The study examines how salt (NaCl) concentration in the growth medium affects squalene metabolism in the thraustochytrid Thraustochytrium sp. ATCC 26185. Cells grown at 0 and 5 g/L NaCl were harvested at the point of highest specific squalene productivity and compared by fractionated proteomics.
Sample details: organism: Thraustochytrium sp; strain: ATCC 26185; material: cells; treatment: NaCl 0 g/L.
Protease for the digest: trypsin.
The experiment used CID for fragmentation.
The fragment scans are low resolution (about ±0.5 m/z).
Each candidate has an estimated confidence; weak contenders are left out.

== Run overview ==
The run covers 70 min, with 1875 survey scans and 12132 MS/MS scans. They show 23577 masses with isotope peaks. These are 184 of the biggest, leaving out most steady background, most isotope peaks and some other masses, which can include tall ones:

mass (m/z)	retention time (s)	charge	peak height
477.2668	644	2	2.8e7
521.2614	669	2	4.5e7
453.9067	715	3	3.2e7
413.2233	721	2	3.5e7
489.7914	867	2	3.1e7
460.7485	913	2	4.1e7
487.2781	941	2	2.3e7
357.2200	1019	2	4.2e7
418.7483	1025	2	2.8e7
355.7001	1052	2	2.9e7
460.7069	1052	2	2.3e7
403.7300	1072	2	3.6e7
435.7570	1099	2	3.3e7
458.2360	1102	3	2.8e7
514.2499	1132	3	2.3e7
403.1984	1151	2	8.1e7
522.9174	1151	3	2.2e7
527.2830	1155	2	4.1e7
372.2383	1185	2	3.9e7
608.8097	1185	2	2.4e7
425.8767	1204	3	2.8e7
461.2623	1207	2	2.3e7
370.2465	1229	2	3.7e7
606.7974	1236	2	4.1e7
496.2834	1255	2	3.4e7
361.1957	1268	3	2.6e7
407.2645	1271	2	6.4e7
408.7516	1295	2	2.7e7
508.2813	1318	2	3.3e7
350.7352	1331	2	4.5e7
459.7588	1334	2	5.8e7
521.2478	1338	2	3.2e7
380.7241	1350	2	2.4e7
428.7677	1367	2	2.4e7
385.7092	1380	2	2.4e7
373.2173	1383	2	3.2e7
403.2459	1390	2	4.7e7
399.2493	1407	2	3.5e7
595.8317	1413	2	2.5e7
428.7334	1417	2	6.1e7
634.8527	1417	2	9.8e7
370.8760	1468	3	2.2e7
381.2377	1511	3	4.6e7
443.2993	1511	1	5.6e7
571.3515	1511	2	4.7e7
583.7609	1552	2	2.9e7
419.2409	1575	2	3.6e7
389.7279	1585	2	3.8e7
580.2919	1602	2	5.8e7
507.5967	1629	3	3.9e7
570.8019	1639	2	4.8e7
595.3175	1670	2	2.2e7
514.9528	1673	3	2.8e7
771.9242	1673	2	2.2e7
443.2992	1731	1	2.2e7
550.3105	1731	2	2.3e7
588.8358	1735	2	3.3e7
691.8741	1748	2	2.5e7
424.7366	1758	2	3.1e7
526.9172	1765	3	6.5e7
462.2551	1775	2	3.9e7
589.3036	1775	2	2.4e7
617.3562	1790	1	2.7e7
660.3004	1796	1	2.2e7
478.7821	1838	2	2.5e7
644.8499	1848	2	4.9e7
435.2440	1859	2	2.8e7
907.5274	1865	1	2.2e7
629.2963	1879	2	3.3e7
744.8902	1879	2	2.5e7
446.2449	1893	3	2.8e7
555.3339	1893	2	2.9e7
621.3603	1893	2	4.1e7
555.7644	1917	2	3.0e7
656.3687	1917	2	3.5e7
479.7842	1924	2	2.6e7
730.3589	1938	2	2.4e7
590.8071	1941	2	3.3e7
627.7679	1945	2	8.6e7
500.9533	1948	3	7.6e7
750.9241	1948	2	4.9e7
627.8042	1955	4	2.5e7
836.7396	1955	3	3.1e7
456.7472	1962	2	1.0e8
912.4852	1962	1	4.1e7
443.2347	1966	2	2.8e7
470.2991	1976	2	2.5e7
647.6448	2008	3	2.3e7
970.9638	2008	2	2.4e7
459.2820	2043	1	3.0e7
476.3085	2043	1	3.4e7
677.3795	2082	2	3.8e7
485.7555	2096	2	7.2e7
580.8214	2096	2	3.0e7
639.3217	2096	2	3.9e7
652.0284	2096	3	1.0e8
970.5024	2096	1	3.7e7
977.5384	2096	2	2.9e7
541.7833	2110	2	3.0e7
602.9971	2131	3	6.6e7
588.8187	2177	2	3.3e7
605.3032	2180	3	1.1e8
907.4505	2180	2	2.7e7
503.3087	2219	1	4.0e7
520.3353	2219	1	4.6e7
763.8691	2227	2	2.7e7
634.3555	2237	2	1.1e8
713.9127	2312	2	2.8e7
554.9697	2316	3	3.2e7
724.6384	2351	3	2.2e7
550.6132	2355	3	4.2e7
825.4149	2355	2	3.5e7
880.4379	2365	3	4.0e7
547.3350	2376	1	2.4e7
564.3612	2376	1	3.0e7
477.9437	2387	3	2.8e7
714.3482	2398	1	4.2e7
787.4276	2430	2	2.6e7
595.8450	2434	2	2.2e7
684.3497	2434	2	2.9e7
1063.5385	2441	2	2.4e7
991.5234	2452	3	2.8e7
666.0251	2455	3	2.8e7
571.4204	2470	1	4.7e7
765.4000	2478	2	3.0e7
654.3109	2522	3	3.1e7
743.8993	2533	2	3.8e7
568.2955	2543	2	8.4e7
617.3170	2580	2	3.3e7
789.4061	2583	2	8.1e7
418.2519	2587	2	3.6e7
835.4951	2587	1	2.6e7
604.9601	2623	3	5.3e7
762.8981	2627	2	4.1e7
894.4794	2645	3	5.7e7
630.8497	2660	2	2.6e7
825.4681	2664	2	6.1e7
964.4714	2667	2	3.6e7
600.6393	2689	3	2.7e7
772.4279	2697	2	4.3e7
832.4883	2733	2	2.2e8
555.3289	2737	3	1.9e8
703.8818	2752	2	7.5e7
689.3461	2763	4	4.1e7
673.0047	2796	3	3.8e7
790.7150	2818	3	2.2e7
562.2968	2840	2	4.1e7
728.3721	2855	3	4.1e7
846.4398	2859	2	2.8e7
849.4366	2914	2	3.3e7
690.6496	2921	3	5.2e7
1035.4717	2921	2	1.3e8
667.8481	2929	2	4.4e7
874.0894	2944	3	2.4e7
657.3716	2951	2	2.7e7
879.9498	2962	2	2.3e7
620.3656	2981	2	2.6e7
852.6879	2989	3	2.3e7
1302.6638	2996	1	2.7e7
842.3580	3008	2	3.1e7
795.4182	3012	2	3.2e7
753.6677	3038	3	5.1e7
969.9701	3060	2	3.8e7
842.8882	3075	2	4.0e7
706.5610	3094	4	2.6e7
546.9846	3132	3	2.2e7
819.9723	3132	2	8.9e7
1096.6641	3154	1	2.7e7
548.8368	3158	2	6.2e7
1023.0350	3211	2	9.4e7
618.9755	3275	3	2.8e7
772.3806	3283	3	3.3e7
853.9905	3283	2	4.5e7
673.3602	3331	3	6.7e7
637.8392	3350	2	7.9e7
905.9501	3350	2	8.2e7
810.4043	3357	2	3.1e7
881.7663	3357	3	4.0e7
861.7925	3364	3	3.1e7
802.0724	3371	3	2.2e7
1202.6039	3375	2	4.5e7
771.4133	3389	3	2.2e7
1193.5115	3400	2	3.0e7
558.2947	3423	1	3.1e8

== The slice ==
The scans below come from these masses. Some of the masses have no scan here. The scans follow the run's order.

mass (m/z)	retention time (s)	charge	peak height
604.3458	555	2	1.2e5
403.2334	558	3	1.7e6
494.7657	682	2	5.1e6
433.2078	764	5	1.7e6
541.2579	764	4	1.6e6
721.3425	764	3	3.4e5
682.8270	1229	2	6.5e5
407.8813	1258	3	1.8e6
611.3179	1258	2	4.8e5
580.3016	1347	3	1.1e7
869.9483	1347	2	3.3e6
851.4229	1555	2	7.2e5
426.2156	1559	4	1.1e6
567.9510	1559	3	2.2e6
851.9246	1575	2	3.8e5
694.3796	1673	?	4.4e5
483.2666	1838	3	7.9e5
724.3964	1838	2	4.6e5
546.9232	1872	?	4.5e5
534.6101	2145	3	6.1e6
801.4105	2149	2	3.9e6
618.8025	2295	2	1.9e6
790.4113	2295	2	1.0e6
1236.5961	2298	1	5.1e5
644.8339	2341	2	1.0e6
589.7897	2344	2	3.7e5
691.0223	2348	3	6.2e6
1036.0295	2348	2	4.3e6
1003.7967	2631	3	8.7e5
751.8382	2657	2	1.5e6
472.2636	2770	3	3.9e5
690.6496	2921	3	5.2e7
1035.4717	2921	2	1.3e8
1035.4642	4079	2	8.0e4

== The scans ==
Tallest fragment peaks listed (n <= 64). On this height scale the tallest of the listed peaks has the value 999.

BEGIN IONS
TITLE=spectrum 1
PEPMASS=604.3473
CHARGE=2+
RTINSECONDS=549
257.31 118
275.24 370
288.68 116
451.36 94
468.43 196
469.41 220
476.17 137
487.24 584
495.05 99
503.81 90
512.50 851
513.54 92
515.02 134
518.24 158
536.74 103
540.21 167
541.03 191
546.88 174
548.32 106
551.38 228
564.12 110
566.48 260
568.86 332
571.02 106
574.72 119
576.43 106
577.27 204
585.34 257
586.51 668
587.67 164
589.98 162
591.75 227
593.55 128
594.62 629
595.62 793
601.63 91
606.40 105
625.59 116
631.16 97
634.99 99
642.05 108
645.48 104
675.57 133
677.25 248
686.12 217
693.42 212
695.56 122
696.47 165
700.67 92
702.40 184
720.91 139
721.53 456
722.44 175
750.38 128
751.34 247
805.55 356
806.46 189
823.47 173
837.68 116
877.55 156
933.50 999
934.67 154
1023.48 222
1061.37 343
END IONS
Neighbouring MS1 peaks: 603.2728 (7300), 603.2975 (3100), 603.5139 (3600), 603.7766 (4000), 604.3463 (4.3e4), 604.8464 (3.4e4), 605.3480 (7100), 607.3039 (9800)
Matched peaks: y2 +KK = 275.24; y4 +PD = 487.24; y6 +AH = 695.56; y7 +Q = 823.47; y9 +SI = 1023.48; y9^2 = 512.50; y10^2 +L = 568.86; b7 = 721.53; b9 +PD = 933.50; b10 +K = 1061.37; precursor-H2O^2 = 595.62; b7+i = 722.44; b9+i = 934.67
Proposed sequence: ALSIQAHPDKK
Conf.: firm

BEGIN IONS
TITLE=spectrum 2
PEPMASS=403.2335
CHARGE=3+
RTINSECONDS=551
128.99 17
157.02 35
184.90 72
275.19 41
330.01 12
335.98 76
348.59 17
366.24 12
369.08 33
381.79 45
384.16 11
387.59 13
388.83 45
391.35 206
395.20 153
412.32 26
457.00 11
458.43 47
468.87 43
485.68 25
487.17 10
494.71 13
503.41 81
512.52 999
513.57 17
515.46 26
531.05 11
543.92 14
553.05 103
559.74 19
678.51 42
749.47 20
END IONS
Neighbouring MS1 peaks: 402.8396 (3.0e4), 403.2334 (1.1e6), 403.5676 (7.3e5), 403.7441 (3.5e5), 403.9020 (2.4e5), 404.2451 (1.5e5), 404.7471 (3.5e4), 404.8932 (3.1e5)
Matched peaks: y2 +KK = 275.19; y7^2 = 412.32; y8^2 +I = 468.87; y9^2 +S = 512.52; y9-H2O^2 = 503.41; b9-H2O^2 = 458.43; a2 = 157.02
Proposed sequence: ALSIQAHPDKK
Conf.: firm

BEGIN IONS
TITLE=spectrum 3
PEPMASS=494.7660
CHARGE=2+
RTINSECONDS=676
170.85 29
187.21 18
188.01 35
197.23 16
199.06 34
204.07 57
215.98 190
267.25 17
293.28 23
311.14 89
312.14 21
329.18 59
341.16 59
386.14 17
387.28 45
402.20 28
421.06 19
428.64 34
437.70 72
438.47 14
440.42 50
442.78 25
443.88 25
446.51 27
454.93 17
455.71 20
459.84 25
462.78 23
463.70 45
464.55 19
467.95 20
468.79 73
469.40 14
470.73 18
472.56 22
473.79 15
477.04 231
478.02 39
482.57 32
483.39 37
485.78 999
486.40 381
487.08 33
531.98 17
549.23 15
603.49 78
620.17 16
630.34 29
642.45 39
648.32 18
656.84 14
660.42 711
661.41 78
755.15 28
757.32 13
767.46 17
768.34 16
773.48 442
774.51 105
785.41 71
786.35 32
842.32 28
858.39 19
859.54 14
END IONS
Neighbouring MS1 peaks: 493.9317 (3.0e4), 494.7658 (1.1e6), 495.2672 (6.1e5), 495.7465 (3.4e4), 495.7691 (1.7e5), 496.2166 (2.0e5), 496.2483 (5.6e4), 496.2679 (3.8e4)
Matched peaks: y2 +GK = 204.07; y3 +H = 341.16; y4 +V = 440.42; y6 +GY = 660.42; y7 +L = 773.48; b2 +NT = 215.98; b3 +L = 329.18; b7 = 785.41; b8 +G = 842.32; b2-NH3 = 199.06; b3-H2O = 311.14; b6-H2O = 630.34; a2 = 188.01; precursor-H2O^2 = 485.78; y6+i = 661.41; y7+i = 774.51; b7+i = 786.35
Proposed sequence: NTLGYVHGK
Conf.: firm

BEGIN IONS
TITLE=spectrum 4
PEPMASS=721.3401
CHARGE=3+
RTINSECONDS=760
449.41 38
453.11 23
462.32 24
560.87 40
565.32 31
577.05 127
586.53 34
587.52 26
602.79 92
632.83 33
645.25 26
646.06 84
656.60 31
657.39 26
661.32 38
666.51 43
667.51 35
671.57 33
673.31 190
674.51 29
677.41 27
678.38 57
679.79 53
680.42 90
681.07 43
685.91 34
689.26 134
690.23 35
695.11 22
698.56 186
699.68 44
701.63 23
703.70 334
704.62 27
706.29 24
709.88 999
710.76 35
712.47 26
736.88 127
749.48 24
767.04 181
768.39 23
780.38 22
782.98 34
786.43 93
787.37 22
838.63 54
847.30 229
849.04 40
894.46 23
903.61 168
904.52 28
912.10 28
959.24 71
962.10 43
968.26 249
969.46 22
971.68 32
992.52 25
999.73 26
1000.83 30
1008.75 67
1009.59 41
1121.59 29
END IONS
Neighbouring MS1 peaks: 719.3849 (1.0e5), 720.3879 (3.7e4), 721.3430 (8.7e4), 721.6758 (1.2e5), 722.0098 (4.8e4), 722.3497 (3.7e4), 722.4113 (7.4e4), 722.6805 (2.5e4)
Matched peaks: y7 = 673.31; y8 +I = 786.43; y12^2 = 577.05; y14^2 +NE = 698.56; y15^2 +H = 767.04; y16^2 +C[Carbamidomethyl] = 847.30; y17^2 +I = 903.61; y17^3 = 602.79; y18^2 +E = 968.26; y18^3 = 646.06; y8-H2O = 768.39; b12^2 or y14-H2O^2 = 689.26; y7+i = 674.51; y8+i = 787.37
Proposed sequence: QVEIC[Carbamidomethyl]HNEGATHISHGSTGK
Conf.: firm

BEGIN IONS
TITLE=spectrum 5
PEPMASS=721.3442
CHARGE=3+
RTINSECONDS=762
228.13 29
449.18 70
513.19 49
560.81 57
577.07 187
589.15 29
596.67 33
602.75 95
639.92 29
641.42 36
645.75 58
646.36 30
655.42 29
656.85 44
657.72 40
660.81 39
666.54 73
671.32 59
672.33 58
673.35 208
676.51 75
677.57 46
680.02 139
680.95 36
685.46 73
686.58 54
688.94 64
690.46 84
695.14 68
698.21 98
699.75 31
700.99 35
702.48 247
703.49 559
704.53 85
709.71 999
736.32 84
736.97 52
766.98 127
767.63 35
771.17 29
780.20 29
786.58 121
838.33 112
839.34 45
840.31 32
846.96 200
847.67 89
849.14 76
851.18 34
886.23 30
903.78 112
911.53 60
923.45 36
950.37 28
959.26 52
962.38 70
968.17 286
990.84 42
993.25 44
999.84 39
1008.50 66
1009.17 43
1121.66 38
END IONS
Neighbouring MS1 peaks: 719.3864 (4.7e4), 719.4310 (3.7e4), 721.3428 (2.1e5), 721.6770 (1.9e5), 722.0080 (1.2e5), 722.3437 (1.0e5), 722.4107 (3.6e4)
The same precursor as scan 4 and at about the same time. Recurring here: that scan's y8, y12^2, y14^2, y15^2, y16^2, y17^2, y17^3 and y18^2.
Matched peaks: y5 = 449.18; y7 +SH = 673.35; y8 +I = 786.58; y9 +H = 923.45; y12^2 +GAT = 577.07; y13^2 +E = 641.42; y14^2 +N = 698.21; y15^2 +H = 766.98; y16^2 +C[Carbamidomethyl] = 846.96; y17^2 +I = 903.78; y17^3 = 602.75; y18^2 +E = 968.17; b2 +QV = 228.13; b12^2 = 688.94; b12-H2O^2 = 680.02; b13-H2O^2 = 736.32; y16-NH3^2 or y16-H2O^2 = 838.33
Proposed sequence: QVEIC[Carbamidomethyl]HNEGATHISHGSTGK
Conf.: firm

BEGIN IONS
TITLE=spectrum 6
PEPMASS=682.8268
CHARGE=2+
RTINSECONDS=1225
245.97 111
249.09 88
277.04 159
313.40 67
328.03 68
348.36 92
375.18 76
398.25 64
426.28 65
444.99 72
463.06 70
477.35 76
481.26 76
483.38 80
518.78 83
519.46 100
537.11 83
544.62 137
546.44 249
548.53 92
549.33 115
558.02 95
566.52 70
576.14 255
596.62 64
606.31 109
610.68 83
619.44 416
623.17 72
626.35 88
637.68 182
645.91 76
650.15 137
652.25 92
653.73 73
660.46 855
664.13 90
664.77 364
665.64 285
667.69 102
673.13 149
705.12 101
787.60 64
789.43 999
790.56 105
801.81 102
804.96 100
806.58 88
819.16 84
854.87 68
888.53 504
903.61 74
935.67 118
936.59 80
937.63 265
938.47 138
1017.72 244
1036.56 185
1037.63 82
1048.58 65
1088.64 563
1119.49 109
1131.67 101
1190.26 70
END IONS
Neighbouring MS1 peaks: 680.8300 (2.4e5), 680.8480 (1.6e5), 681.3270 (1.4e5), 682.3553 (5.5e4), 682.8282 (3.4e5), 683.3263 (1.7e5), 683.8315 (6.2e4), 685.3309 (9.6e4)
Matched peaks: y3 +EAR = 375.18; y5 +GN = 546.44; y6 +N = 660.46; y7 +E = 789.43; y8 +V = 888.53; y8^2 = 444.99; y9 +E = 1017.72; y10 +A = 1088.64; y11^2 +Y = 626.35; b2 +LY = 277.04; b3 +A = 348.36; b4 +E = 477.35; b5 +V = 576.14; b10 = 1119.49; a2 = 249.09; a5 = 548.53; y7+i = 790.56
Proposed sequence: LYAEVENGNEAR
Conf.: firm

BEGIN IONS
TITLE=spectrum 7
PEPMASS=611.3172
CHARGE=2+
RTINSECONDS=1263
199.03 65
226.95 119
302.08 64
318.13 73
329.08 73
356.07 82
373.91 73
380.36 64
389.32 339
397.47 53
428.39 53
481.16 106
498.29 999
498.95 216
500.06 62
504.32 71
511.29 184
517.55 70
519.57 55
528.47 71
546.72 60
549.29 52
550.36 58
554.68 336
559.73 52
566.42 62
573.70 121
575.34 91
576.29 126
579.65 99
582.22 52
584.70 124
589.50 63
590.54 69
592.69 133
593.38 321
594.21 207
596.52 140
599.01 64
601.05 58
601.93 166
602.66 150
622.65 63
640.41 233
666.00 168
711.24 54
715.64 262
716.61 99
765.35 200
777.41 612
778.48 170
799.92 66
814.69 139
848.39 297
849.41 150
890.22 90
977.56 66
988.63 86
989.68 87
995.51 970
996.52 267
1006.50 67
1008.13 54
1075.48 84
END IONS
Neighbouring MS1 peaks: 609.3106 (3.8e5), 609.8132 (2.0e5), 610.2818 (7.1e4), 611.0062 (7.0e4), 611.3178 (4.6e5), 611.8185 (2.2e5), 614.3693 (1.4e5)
Matched peaks: y5 = 511.29; y6 +E = 640.41; y7 +H = 777.41; y7^2 = 389.32; y8 +A = 848.39; y9 +F = 995.51; y9^2 = 498.29; y10^2 +L = 554.68; b9 = 988.63; b10 +S = 1075.48; y9-H2O = 977.56; precursor-H2O^2 = 602.66; y7+i = 778.48; y8+i = 849.41; y9+i = 996.52
Proposed sequence: ILFAHEGGYSK
Conf.: firm

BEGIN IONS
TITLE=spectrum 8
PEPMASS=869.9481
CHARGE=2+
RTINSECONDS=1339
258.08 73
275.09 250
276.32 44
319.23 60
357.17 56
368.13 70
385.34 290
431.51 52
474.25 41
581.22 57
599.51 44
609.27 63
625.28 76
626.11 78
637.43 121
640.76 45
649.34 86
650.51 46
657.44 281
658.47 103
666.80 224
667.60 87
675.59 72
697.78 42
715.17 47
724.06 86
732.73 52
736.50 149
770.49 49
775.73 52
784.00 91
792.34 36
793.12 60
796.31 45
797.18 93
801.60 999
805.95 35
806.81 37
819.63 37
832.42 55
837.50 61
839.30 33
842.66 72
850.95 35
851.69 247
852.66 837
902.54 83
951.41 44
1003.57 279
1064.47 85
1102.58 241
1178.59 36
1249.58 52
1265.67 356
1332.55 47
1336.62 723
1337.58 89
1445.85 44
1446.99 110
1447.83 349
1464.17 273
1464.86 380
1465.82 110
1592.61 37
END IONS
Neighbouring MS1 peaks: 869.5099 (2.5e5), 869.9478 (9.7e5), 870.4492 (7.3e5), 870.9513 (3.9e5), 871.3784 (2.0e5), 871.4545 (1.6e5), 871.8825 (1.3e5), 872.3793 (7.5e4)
Matched peaks: y6 = 675.59; y8 +NL = 902.54; y9 +T = 1003.57; y10 +V = 1102.58; y11 +Y = 1265.67; y12 +A = 1336.62; y13 +Q = 1464.86; y14^2 +H = 801.60; b2 +HH = 275.09; b4 +QA = 474.25; b5 +Y = 637.43; b6 +V = 736.50; b7 +T = 837.50; b8 +N = 951.41; b9 +L = 1064.47; b10 +N = 1178.59; b11 +A = 1249.58; b14 +TLE = 1592.61; b14^2 = 797.18; y6-H2O = 657.44; y7-H2O = 770.49; y13-NH3 = 1447.83; b3-H2O = 385.34; b12-H2O = 1332.55; b13-H2O = 1445.85; a5 = 609.27; y13-H2O^2 or b13-NH3^2 = 724.06; y6-H2O+i = 658.47; y12+i = 1337.58; y13+i = 1465.82
Proposed sequence: HHQAYVTNLNATLEK
Conf.: firm

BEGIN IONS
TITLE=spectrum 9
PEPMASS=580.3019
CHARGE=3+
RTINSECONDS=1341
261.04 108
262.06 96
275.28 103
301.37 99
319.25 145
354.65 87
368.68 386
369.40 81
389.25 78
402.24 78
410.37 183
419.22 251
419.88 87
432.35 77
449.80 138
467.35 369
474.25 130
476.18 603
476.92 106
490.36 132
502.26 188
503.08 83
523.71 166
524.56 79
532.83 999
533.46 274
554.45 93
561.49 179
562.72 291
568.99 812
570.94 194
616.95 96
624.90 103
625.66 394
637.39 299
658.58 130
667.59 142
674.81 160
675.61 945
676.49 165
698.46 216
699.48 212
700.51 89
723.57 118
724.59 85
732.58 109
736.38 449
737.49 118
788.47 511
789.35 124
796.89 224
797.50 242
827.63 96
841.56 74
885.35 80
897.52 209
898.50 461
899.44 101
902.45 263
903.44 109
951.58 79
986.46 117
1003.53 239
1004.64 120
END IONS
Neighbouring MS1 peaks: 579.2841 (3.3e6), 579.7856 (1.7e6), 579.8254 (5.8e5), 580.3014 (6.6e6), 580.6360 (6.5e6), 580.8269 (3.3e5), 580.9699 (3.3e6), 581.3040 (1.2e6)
Same neutral mass as scan 8, in a different charge state and at about the same time. The peaks in common include that scan's b2, b4, b5, b6, b8, b14^2, y8 and y9.
Matched peaks: y3 +LEK = 389.25; y4 +T = 490.36; y5 +A = 561.49; y7 +LN = 788.47; y8 +N = 902.45; y9 +T = 1003.53; y9^2 = 502.26; b2 +HH = 275.28; b4 +QA = 474.25; b5 +Y = 637.39; b5^2 = 319.25; b6 +V = 736.38; b6^2 = 368.68; b7^2 +T = 419.22; b8 +N = 951.58; b8^2 = 476.18; b9^2 +L = 532.83; b11^2 +NA = 625.66; b13^2 +TL = 732.58; b14^2 +E = 796.89; b8-H2O^2 = 467.35; y6 or b12^2 = 675.61; b6+i = 737.49; y7+i = 789.35; y8+i = 903.44; y9+i = 1004.64
Proposed sequence: HHQAYVTNLNATLEK
Conf.: firm

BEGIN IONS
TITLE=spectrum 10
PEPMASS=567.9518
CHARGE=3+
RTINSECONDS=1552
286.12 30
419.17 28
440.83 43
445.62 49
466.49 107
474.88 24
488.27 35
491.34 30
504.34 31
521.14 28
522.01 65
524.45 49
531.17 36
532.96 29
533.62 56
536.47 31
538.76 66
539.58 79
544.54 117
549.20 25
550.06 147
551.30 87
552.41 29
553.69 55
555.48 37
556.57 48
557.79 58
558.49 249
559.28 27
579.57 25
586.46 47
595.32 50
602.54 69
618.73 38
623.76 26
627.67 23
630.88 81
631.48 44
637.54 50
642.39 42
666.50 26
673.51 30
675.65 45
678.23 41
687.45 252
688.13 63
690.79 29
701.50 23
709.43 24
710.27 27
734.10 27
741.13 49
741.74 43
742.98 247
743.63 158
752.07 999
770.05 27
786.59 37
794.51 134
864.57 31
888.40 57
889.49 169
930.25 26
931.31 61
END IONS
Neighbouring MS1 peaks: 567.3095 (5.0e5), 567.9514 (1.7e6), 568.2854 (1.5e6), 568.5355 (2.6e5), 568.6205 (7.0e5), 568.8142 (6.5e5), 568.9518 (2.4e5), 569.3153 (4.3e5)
Matched peaks: y6 = 794.51; y7^2 +H = 466.49; y10^2 +AEE = 630.88; y11^2 +L = 687.45; y12^2 +E = 752.07; y13^3 +K = 544.54; b6 = 642.39; y12-H2O^2 = 742.98
Proposed sequence: AKELAEEHGWFQTR
Conf.: firm

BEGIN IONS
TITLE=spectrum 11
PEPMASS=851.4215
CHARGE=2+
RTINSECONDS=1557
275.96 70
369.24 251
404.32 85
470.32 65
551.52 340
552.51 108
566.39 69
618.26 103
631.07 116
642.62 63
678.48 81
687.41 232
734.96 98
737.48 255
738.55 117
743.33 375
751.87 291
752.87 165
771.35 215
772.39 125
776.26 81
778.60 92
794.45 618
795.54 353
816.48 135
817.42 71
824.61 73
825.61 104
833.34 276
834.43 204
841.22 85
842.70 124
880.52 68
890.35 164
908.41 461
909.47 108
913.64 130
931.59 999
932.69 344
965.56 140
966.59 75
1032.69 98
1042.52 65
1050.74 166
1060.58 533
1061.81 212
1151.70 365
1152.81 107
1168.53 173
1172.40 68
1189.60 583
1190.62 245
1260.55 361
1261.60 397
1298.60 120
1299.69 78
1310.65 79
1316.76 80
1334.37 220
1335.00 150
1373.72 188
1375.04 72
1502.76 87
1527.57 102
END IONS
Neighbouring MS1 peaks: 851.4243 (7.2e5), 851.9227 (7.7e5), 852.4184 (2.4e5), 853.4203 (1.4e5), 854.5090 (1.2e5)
The same neutral mass as scan 10, at another charge and at about the same time. Recurring here: that scan's b6, y6, y10^2, y11^2 and y12^2.
Matched peaks: y3 +QTR = 404.32; y4 +F = 551.52; y5 +W = 737.48; y6 +G = 794.45; y7 +H = 931.59; y8 +E = 1060.58; y9 +E = 1189.60; y10 +A = 1260.55; y10^2 = 631.07; y11 +L = 1373.72; y11^2 = 687.41; y12 +E = 1502.76; y12^2 = 751.87; b6 = 642.62; b7 +E = 771.35; b8 +H = 908.41; b9 +G = 965.56; b10 +W = 1151.70; b11 +F = 1298.60; b13 +QT = 1527.57; y8-H2O = 1042.52; y9-NH3 = 1172.40; b8-H2O = 890.35; a8 = 880.52; precursor-H2O^2 = 842.70; y4+i = 552.51; y5+i = 738.55; b7+i = 772.39; y6+i = 795.54; b8+i = 909.47; y7+i = 932.69; b9+i = 966.59; b10+i = 1152.81; y9+i = 1190.62; b11+i = 1299.69
Proposed sequence: AKELAEEHGWFQTR
Conf.: firm

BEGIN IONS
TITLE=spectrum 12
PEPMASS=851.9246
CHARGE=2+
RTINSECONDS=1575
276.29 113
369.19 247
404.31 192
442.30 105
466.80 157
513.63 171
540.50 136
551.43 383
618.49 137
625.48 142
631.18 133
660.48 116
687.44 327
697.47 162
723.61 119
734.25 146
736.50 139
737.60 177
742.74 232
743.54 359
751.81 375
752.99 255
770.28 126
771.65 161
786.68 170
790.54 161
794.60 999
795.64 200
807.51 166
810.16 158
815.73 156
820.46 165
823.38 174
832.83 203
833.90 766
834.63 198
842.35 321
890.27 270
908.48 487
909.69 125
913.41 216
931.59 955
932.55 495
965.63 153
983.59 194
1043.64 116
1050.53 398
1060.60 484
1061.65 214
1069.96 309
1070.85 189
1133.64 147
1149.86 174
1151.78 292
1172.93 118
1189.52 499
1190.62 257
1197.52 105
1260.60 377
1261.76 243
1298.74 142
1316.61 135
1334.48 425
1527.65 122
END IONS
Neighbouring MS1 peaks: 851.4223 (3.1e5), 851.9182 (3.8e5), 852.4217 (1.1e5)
Matched peaks: y2 +TR = 276.29; y3 +Q = 404.31; y4 +F = 551.43; y5 +W = 737.60; y6 +G = 794.60; y7 +H = 931.59; y8 +E = 1060.60; y9 +E = 1189.52; y10 +A = 1260.60; y10^2 = 631.18; y11^2 +L = 687.44; y12^2 +E = 751.81; b4 = 442.30; b5 +A = 513.63; b7 +EE = 771.65; b8 +H = 908.48; b9 +G = 965.63; b10 +W = 1151.78; b11 +F = 1298.74; b13 +QT = 1527.65; y8-NH3 = 1043.64; b6-NH3 = 625.48; b10-H2O = 1133.64; precursor-H2O^2 = 842.35; y6+i = 795.64; y7+i = 932.55; y8+i = 1061.65; y9+i = 1190.62; y10+i = 1261.76
Proposed sequence: AKELAEEHGWFQTR via the M+1 peak
Conf.: firm

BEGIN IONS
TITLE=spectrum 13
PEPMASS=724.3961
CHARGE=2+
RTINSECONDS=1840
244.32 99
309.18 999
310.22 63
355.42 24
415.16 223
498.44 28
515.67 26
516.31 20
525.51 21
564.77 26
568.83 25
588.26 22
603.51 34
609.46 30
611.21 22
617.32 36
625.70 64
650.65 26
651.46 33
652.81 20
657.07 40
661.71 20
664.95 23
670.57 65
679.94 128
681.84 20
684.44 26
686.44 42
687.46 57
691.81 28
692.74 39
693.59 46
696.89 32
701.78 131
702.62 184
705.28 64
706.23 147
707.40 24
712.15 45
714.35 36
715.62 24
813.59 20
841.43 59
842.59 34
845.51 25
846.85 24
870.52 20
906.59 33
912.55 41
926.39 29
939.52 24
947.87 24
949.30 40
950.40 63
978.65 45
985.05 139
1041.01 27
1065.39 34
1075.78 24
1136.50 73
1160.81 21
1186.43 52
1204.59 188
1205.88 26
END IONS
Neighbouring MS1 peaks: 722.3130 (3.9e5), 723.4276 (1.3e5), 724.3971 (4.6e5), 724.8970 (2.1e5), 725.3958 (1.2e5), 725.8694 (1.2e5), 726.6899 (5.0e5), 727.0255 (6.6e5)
Matched peaks: y2 +PK = 244.32; y6 = 714.35; y8 +HV = 950.40; y9 +D = 1065.39; y10 +A = 1136.50; b11 = 1204.59; b6-H2O = 617.32; b6-H2O^2 = 309.18; b8-H2O = 845.51; a7 = 706.23
Proposed sequence: TPLADHVEVLEPK
Conf.: firm

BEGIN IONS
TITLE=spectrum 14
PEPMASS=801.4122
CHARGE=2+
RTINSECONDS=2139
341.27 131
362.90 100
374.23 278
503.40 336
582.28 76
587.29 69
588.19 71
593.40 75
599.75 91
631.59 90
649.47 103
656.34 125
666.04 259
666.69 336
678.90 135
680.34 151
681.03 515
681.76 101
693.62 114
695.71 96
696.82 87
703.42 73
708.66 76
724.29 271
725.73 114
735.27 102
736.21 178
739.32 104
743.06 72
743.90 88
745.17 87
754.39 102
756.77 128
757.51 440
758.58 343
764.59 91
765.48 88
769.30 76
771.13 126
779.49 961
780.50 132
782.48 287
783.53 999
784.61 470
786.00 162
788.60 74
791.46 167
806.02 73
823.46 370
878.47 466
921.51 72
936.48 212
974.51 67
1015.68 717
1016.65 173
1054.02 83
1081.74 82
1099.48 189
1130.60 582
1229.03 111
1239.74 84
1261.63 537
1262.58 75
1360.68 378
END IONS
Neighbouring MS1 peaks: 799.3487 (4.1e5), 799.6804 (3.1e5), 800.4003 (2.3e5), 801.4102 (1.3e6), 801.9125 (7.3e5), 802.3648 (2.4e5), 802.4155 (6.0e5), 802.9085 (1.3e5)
Matched peaks: y3 +AQR = 374.23; y4 +E = 503.40; y6 +LY = 779.49; y7 +V = 878.47; y8 +H = 1015.68; y9 +D = 1130.60; y10 +M = 1261.63; y10^2 = 631.59; y11 +V = 1360.68; y11^2 = 681.03; y12^2 +Q = 745.17; b3 +LQV = 341.27; b5 +MD = 587.29; b6 +H = 724.29; b6^2 = 362.90; b7 +V = 823.46; b8 +L = 936.48; b9 +Y = 1099.48; y6+i = 780.50; y8+i = 1016.65; y10+i = 1262.58
Proposed sequence: LQVMDHVLYEAQR
Conf.: firm

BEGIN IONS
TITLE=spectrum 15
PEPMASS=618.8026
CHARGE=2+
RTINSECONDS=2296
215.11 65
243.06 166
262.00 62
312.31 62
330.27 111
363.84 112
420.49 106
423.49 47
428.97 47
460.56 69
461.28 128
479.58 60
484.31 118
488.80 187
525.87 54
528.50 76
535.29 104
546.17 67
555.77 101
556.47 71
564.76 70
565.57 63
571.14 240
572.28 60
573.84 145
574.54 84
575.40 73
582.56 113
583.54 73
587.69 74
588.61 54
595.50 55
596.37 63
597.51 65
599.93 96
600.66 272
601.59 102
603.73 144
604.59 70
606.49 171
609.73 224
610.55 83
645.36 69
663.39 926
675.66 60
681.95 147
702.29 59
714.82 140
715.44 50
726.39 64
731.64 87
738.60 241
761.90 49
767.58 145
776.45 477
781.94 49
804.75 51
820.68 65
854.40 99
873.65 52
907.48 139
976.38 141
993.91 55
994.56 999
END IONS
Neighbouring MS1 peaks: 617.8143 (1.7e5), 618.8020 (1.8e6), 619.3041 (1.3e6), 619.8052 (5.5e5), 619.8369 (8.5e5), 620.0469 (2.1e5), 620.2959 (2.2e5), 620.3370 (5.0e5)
Matched peaks: y4 = 535.29; y5 +A = 606.49; y6 +G = 663.39; y7 +L = 776.45; y8 +M = 907.48; y9 +S = 994.56; b2 +IE = 243.06; b3 +S = 330.27; b4 +M = 461.28; b7 +LGA = 702.29; y6-H2O = 645.36; y9-H2O^2 = 488.80; b3-H2O = 312.31; b5-H2O = 556.47; a2 = 215.11; precursor-H2O^2 = 609.73
Proposed sequence: IESMLGADSWK
Conf.: firm

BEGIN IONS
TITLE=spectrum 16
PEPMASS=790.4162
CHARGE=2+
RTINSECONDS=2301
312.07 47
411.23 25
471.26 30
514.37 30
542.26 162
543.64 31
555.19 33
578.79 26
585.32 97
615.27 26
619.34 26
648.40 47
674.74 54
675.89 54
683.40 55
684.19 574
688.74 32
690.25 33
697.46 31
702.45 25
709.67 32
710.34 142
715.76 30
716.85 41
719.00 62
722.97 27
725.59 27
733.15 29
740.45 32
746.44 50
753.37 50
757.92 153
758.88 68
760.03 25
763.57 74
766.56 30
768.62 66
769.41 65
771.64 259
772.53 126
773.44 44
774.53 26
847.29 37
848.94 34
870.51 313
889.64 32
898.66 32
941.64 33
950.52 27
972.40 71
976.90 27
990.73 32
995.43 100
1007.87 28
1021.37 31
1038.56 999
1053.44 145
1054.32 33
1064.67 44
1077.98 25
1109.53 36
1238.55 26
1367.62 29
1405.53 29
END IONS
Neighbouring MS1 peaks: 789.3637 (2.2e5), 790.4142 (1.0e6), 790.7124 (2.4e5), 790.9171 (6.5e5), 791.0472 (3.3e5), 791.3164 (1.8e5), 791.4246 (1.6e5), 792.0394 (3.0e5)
Matched peaks: y5 = 585.32; y8 +PGM = 870.51; y10 +PA = 1038.56; y11 +A = 1109.53; y12 +E = 1238.55; y13 +E = 1367.62; y13^2 = 684.19; b5 = 542.26; b7 +PA = 710.34; b10 +PGM = 995.43
Proposed sequence: VLEEAPAPGMPEALR
Conf.: firm

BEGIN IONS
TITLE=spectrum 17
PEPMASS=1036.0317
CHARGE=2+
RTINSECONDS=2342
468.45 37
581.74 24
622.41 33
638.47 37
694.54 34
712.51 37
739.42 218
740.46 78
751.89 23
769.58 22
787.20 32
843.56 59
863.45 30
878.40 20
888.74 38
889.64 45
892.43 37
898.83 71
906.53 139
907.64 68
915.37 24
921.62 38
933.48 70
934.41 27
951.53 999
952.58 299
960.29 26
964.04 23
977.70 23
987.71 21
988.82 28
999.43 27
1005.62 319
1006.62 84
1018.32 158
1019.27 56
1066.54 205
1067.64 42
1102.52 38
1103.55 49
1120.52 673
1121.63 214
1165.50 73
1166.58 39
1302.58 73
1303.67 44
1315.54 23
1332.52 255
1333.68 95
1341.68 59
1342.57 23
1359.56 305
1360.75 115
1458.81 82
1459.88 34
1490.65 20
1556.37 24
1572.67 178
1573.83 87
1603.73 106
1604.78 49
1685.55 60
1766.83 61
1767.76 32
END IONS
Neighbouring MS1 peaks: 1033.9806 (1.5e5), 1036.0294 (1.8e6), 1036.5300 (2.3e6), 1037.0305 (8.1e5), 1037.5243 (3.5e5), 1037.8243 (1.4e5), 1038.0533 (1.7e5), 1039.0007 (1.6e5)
Matched peaks: y6 = 638.47; y7 +T = 739.42; y9 +PD = 951.53; y10 +D = 1066.54; y11 +V = 1165.50; y12 +H = 1302.58; y13 +G = 1359.56; y14 +V = 1458.81; y15 +N = 1572.67; y16^2 +I = 843.56; y18^2 +IQ = 964.04; b7 = 712.51; b9 +GH = 906.53; b10 +V = 1005.62; b11 +D = 1120.52; b13 +PD = 1332.52; b15 +TG = 1490.65; b16 +L = 1603.73; b17 +Y = 1766.83; y9-H2O = 933.48; y13-H2O = 1341.68; b7-H2O = 694.54; b11-H2O = 1102.52; b11-NH3 = 1103.55; b13-NH3 = 1315.54; a9 = 878.40; y7+i = 740.46; y9+i = 952.58; b10+i = 1006.62; y10+i = 1067.64; b11+i = 1121.63; y11+i = 1166.58; y12+i = 1303.67; b13+i = 1333.68; y13+i = 1360.75; y14+i = 1459.88; y15+i = 1573.83; b16+i = 1604.78; b17+i = 1767.76
Proposed sequence: GSIQINVGHVDPDTGLYTGK
Conf.: firm

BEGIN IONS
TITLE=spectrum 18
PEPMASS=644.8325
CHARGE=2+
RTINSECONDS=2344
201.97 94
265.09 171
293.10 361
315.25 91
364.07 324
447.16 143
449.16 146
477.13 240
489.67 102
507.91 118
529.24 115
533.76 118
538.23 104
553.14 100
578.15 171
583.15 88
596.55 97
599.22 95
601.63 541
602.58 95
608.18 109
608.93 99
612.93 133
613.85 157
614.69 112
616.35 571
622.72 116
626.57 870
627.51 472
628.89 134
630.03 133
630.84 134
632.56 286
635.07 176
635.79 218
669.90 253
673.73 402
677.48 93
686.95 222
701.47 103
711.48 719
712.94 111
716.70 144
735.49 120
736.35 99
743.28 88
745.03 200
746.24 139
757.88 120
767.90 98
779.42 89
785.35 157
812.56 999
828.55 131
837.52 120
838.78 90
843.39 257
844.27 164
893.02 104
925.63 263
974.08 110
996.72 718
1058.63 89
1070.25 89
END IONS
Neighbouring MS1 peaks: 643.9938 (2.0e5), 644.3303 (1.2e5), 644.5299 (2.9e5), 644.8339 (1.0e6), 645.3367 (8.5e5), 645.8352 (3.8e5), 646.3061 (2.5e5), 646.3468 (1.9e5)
Matched peaks: y5 = 711.48; y6 +T = 812.56; y7 +I = 925.63; y8 +A = 996.72; b2 +YE = 293.10; b3 +A = 364.07; b4 +I = 477.13; b5 +T = 578.15; a2 = 265.09; a4 = 449.16; precursor-H2O^2 = 635.79
Proposed sequence: YEAITPLYYR
Conf.: firm

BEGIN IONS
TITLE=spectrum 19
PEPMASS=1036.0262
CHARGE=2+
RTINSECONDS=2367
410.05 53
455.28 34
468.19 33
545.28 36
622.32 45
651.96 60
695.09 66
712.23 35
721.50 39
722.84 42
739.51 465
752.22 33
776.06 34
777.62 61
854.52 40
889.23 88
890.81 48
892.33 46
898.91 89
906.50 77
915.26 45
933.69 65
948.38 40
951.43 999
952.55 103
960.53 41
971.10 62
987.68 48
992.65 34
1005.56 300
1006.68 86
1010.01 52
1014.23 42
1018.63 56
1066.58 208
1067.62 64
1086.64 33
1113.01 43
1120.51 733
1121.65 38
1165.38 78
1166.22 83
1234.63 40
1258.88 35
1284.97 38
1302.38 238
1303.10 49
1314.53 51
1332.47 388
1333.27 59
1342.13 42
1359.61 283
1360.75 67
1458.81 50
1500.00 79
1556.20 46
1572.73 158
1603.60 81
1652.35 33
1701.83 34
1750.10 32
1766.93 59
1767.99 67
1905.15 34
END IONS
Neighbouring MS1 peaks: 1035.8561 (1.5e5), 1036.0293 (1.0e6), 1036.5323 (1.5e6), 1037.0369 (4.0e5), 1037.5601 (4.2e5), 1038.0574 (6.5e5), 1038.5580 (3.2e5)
The same precursor as scan 17 and at about the same time. The peaks in common include that scan's y7, y9, y10, y11, y12, y13, y14 and y15.
Matched peaks: y4 = 468.19; y7 +TGL = 739.51; y8 +D = 854.52; y9 +P = 951.43; y10 +D = 1066.58; y11 +V = 1165.38; y12 +H = 1302.38; y12^2 = 651.96; y13 +G = 1359.61; y14 +V = 1458.81; y15 +N = 1572.73; b7 = 712.23; b9 +GH = 906.50; b10 +V = 1005.56; b11 +D = 1120.51; b13 +PD = 1332.47; b16 +TGL = 1603.60; b17 +Y = 1766.93; b8-NH3 = 752.22; b9-NH3 = 889.23; b10-H2O = 987.68; b13-H2O = 1314.53; y17-H2O^2 or y17-NH3^2 = 898.91; y9+i = 952.55; b10+i = 1006.68; y10+i = 1067.62; b11+i = 1121.65; y13+i = 1360.75; b17+i = 1767.99
Proposed sequence: GSIQINVGHVDPDTGLYTGK
Conf.: firm

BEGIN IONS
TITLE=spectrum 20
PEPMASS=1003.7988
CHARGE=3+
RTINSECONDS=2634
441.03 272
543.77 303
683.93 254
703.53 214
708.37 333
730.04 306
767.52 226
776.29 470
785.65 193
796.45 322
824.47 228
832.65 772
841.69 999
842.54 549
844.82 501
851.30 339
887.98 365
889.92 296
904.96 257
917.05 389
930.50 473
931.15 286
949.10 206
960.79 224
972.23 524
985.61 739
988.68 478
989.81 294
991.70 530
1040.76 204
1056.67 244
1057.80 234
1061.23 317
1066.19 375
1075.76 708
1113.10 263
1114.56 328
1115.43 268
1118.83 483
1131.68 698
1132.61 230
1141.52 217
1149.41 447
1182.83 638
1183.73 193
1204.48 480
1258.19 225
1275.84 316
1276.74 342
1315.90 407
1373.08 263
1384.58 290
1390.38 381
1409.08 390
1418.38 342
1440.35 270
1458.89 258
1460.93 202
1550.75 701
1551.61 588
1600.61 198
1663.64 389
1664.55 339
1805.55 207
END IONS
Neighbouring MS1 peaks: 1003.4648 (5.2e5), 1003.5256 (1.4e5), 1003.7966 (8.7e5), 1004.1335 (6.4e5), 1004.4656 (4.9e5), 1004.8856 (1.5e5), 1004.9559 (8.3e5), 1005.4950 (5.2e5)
Matched peaks: y11 = 1204.48; y16^2 = 931.15; y17^2 +D = 988.68; y25^2 = 1460.93; b12 = 1390.38; y14-H2O = 1600.61
Proposed sequence: STEPNQFIDDNEWIDSKWEGQTAIGK via the M+1 peak
Conf.: speculative
Could also be: STEPN[Deamidated]QFIDDNEWIDSKWEGQTAIGK, speculative; EVTDKLVLSSEEQHNEDAADQMETYK, speculative

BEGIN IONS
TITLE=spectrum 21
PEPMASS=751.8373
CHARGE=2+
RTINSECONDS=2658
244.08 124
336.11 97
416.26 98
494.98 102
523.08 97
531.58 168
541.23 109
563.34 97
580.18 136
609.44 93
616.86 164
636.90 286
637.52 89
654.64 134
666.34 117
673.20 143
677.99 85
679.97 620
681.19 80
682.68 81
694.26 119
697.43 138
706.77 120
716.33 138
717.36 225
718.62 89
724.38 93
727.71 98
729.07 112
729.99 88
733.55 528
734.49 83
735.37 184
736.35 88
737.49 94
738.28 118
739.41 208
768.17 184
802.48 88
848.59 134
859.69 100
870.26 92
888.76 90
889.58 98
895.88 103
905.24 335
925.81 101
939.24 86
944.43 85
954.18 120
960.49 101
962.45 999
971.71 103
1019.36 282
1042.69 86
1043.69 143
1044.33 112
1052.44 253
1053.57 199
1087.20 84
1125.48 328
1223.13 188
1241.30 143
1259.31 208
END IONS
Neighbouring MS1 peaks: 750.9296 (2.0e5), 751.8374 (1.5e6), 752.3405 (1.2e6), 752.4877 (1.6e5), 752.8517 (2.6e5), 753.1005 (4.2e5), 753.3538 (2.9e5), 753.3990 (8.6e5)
Matched peaks: y2 +PK = 244.08; y4 +TA = 416.26; y6 +WD = 717.36; y7 +M = 848.59; y8 +G = 905.24; y9 +G = 962.45; y10 +Y = 1125.48; y10^2 = 563.34; y11^2 +F = 636.90; b4 = 541.23; b11 = 1259.31; b4-H2O = 523.08; b5-H2O = 580.18; y9-H2O or a8 = 944.43
Proposed sequence: ETFYGGMWDTAPK
Conf.: firm

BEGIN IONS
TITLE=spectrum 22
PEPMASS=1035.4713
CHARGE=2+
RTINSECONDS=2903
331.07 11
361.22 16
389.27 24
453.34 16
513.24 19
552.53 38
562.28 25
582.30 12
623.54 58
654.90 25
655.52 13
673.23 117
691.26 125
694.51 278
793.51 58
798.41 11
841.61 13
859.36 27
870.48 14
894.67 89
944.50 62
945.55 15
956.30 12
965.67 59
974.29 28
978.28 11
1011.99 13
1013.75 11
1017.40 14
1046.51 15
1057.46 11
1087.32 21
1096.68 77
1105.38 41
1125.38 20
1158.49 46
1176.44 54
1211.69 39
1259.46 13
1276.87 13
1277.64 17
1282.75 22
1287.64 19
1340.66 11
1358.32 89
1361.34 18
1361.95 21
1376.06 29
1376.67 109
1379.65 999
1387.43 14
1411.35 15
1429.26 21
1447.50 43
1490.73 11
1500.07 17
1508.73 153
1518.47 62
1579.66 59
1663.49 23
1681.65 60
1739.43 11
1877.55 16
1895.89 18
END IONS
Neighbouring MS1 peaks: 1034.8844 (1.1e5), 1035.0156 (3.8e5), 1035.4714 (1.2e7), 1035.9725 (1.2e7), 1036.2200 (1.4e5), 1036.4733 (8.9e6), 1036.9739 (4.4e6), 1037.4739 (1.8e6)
Matched peaks: y3 +TLR = 389.27; y10 = 1096.68; y11 +D = 1211.69; y12 +A = 1282.75; y13 +P = 1379.65; y14 +E = 1508.73; y15 +A = 1579.66; b4 = 331.07; b6 +C[Carbamidomethyl]A = 562.28; b7 +E = 691.26; b9 +PA = 859.36; b10 +D = 974.29; b17 = 1681.65; y14-H2O = 1490.73; b7-H2O = 673.23; b10-H2O = 956.30
Proposed sequence: SGADC[Carbamidomethyl]AEPADM[Oxidation]ATVAAFTLR
Conf.: good

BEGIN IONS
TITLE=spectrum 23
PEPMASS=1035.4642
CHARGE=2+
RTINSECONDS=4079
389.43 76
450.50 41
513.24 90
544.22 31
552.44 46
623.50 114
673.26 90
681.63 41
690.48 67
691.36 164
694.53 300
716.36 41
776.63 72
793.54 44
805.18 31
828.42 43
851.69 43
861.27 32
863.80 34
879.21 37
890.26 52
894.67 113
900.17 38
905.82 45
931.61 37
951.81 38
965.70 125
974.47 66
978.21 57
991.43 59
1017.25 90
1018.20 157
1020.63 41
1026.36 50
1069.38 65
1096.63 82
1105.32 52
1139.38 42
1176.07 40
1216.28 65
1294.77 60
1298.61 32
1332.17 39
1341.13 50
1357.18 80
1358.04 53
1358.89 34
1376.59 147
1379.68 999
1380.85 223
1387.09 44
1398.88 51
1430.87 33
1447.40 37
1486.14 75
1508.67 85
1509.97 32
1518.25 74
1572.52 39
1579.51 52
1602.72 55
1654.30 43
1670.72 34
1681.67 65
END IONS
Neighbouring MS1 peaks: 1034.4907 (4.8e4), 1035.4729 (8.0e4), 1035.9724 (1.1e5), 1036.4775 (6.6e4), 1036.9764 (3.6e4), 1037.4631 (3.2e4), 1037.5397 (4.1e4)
The same precursor as scan 22, but 20 min later. Recurring here: that scan's b7, b10, b17, y3, y10, y13 and y14.
Matched peaks: y3 +TLR = 389.43; y10 = 1096.63; y13 +PAD = 1379.68; y13^2 = 690.48; y14 +E = 1508.67; b7 = 691.36; b10 +PAD = 974.47; b17 = 1681.67; y9-H2O = 931.61; b6-H2O = 544.22; b7-H2O = 673.26; y13+i = 1380.85
Proposed sequence: SGADC[Carbamidomethyl]AEPADM[Oxidation]ATVAAFTLR
Conf.: good

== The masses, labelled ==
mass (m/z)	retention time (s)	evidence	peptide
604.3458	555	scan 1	ALSIQAHPDKK
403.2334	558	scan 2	ALSIQAHPDKK
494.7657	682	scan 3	NTLGYVHGK
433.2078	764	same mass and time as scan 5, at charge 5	QVEIC[Carbamidomethyl]HNEGATHISHGSTGK
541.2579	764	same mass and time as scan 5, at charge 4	QVEIC[Carbamidomethyl]HNEGATHISHGSTGK
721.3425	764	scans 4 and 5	QVEIC[Carbamidomethyl]HNEGATHISHGSTGK
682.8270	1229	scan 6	LYAEVENGNEAR
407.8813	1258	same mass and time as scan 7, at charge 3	ILFAHEGGYSK
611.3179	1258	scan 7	ILFAHEGGYSK
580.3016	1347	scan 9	HHQAYVTNLNATLEK
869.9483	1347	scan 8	HHQAYVTNLNATLEK
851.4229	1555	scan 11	AKELAEEHGWFQTR
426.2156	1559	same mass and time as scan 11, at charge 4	AKELAEEHGWFQTR
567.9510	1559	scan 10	AKELAEEHGWFQTR
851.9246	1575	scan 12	AKELAEEHGWFQTR via the M+1 peak
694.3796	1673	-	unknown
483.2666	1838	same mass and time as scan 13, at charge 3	TPLADHVEVLEPK
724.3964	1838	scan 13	TPLADHVEVLEPK
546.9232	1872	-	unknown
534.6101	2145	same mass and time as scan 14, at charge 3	LQVMDHVLYEAQR
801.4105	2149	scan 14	LQVMDHVLYEAQR
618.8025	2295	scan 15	IESMLGADSWK
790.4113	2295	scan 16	VLEEAPAPGMPEALR
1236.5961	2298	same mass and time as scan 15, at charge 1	IESMLGADSWK
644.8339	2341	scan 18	YEAITPLYYR
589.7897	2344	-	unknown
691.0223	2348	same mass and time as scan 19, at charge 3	GSIQINVGHVDPDTGLYTGK
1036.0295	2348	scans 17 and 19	GSIQINVGHVDPDTGLYTGK
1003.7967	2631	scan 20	STEPNQFIDDNEWIDSKWEGQTAIGK via the M+1 peak (only a guess)
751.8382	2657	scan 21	ETFYGGMWDTAPK
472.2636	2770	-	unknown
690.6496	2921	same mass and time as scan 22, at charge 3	SGADC[Carbamidomethyl]AEPADM[Oxidation]ATVAAFTLR
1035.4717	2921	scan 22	SGADC[Carbamidomethyl]AEPADM[Oxidation]ATVAAFTLR
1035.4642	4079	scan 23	SGADC[Carbamidomethyl]AEPADM[Oxidation]ATVAAFTLR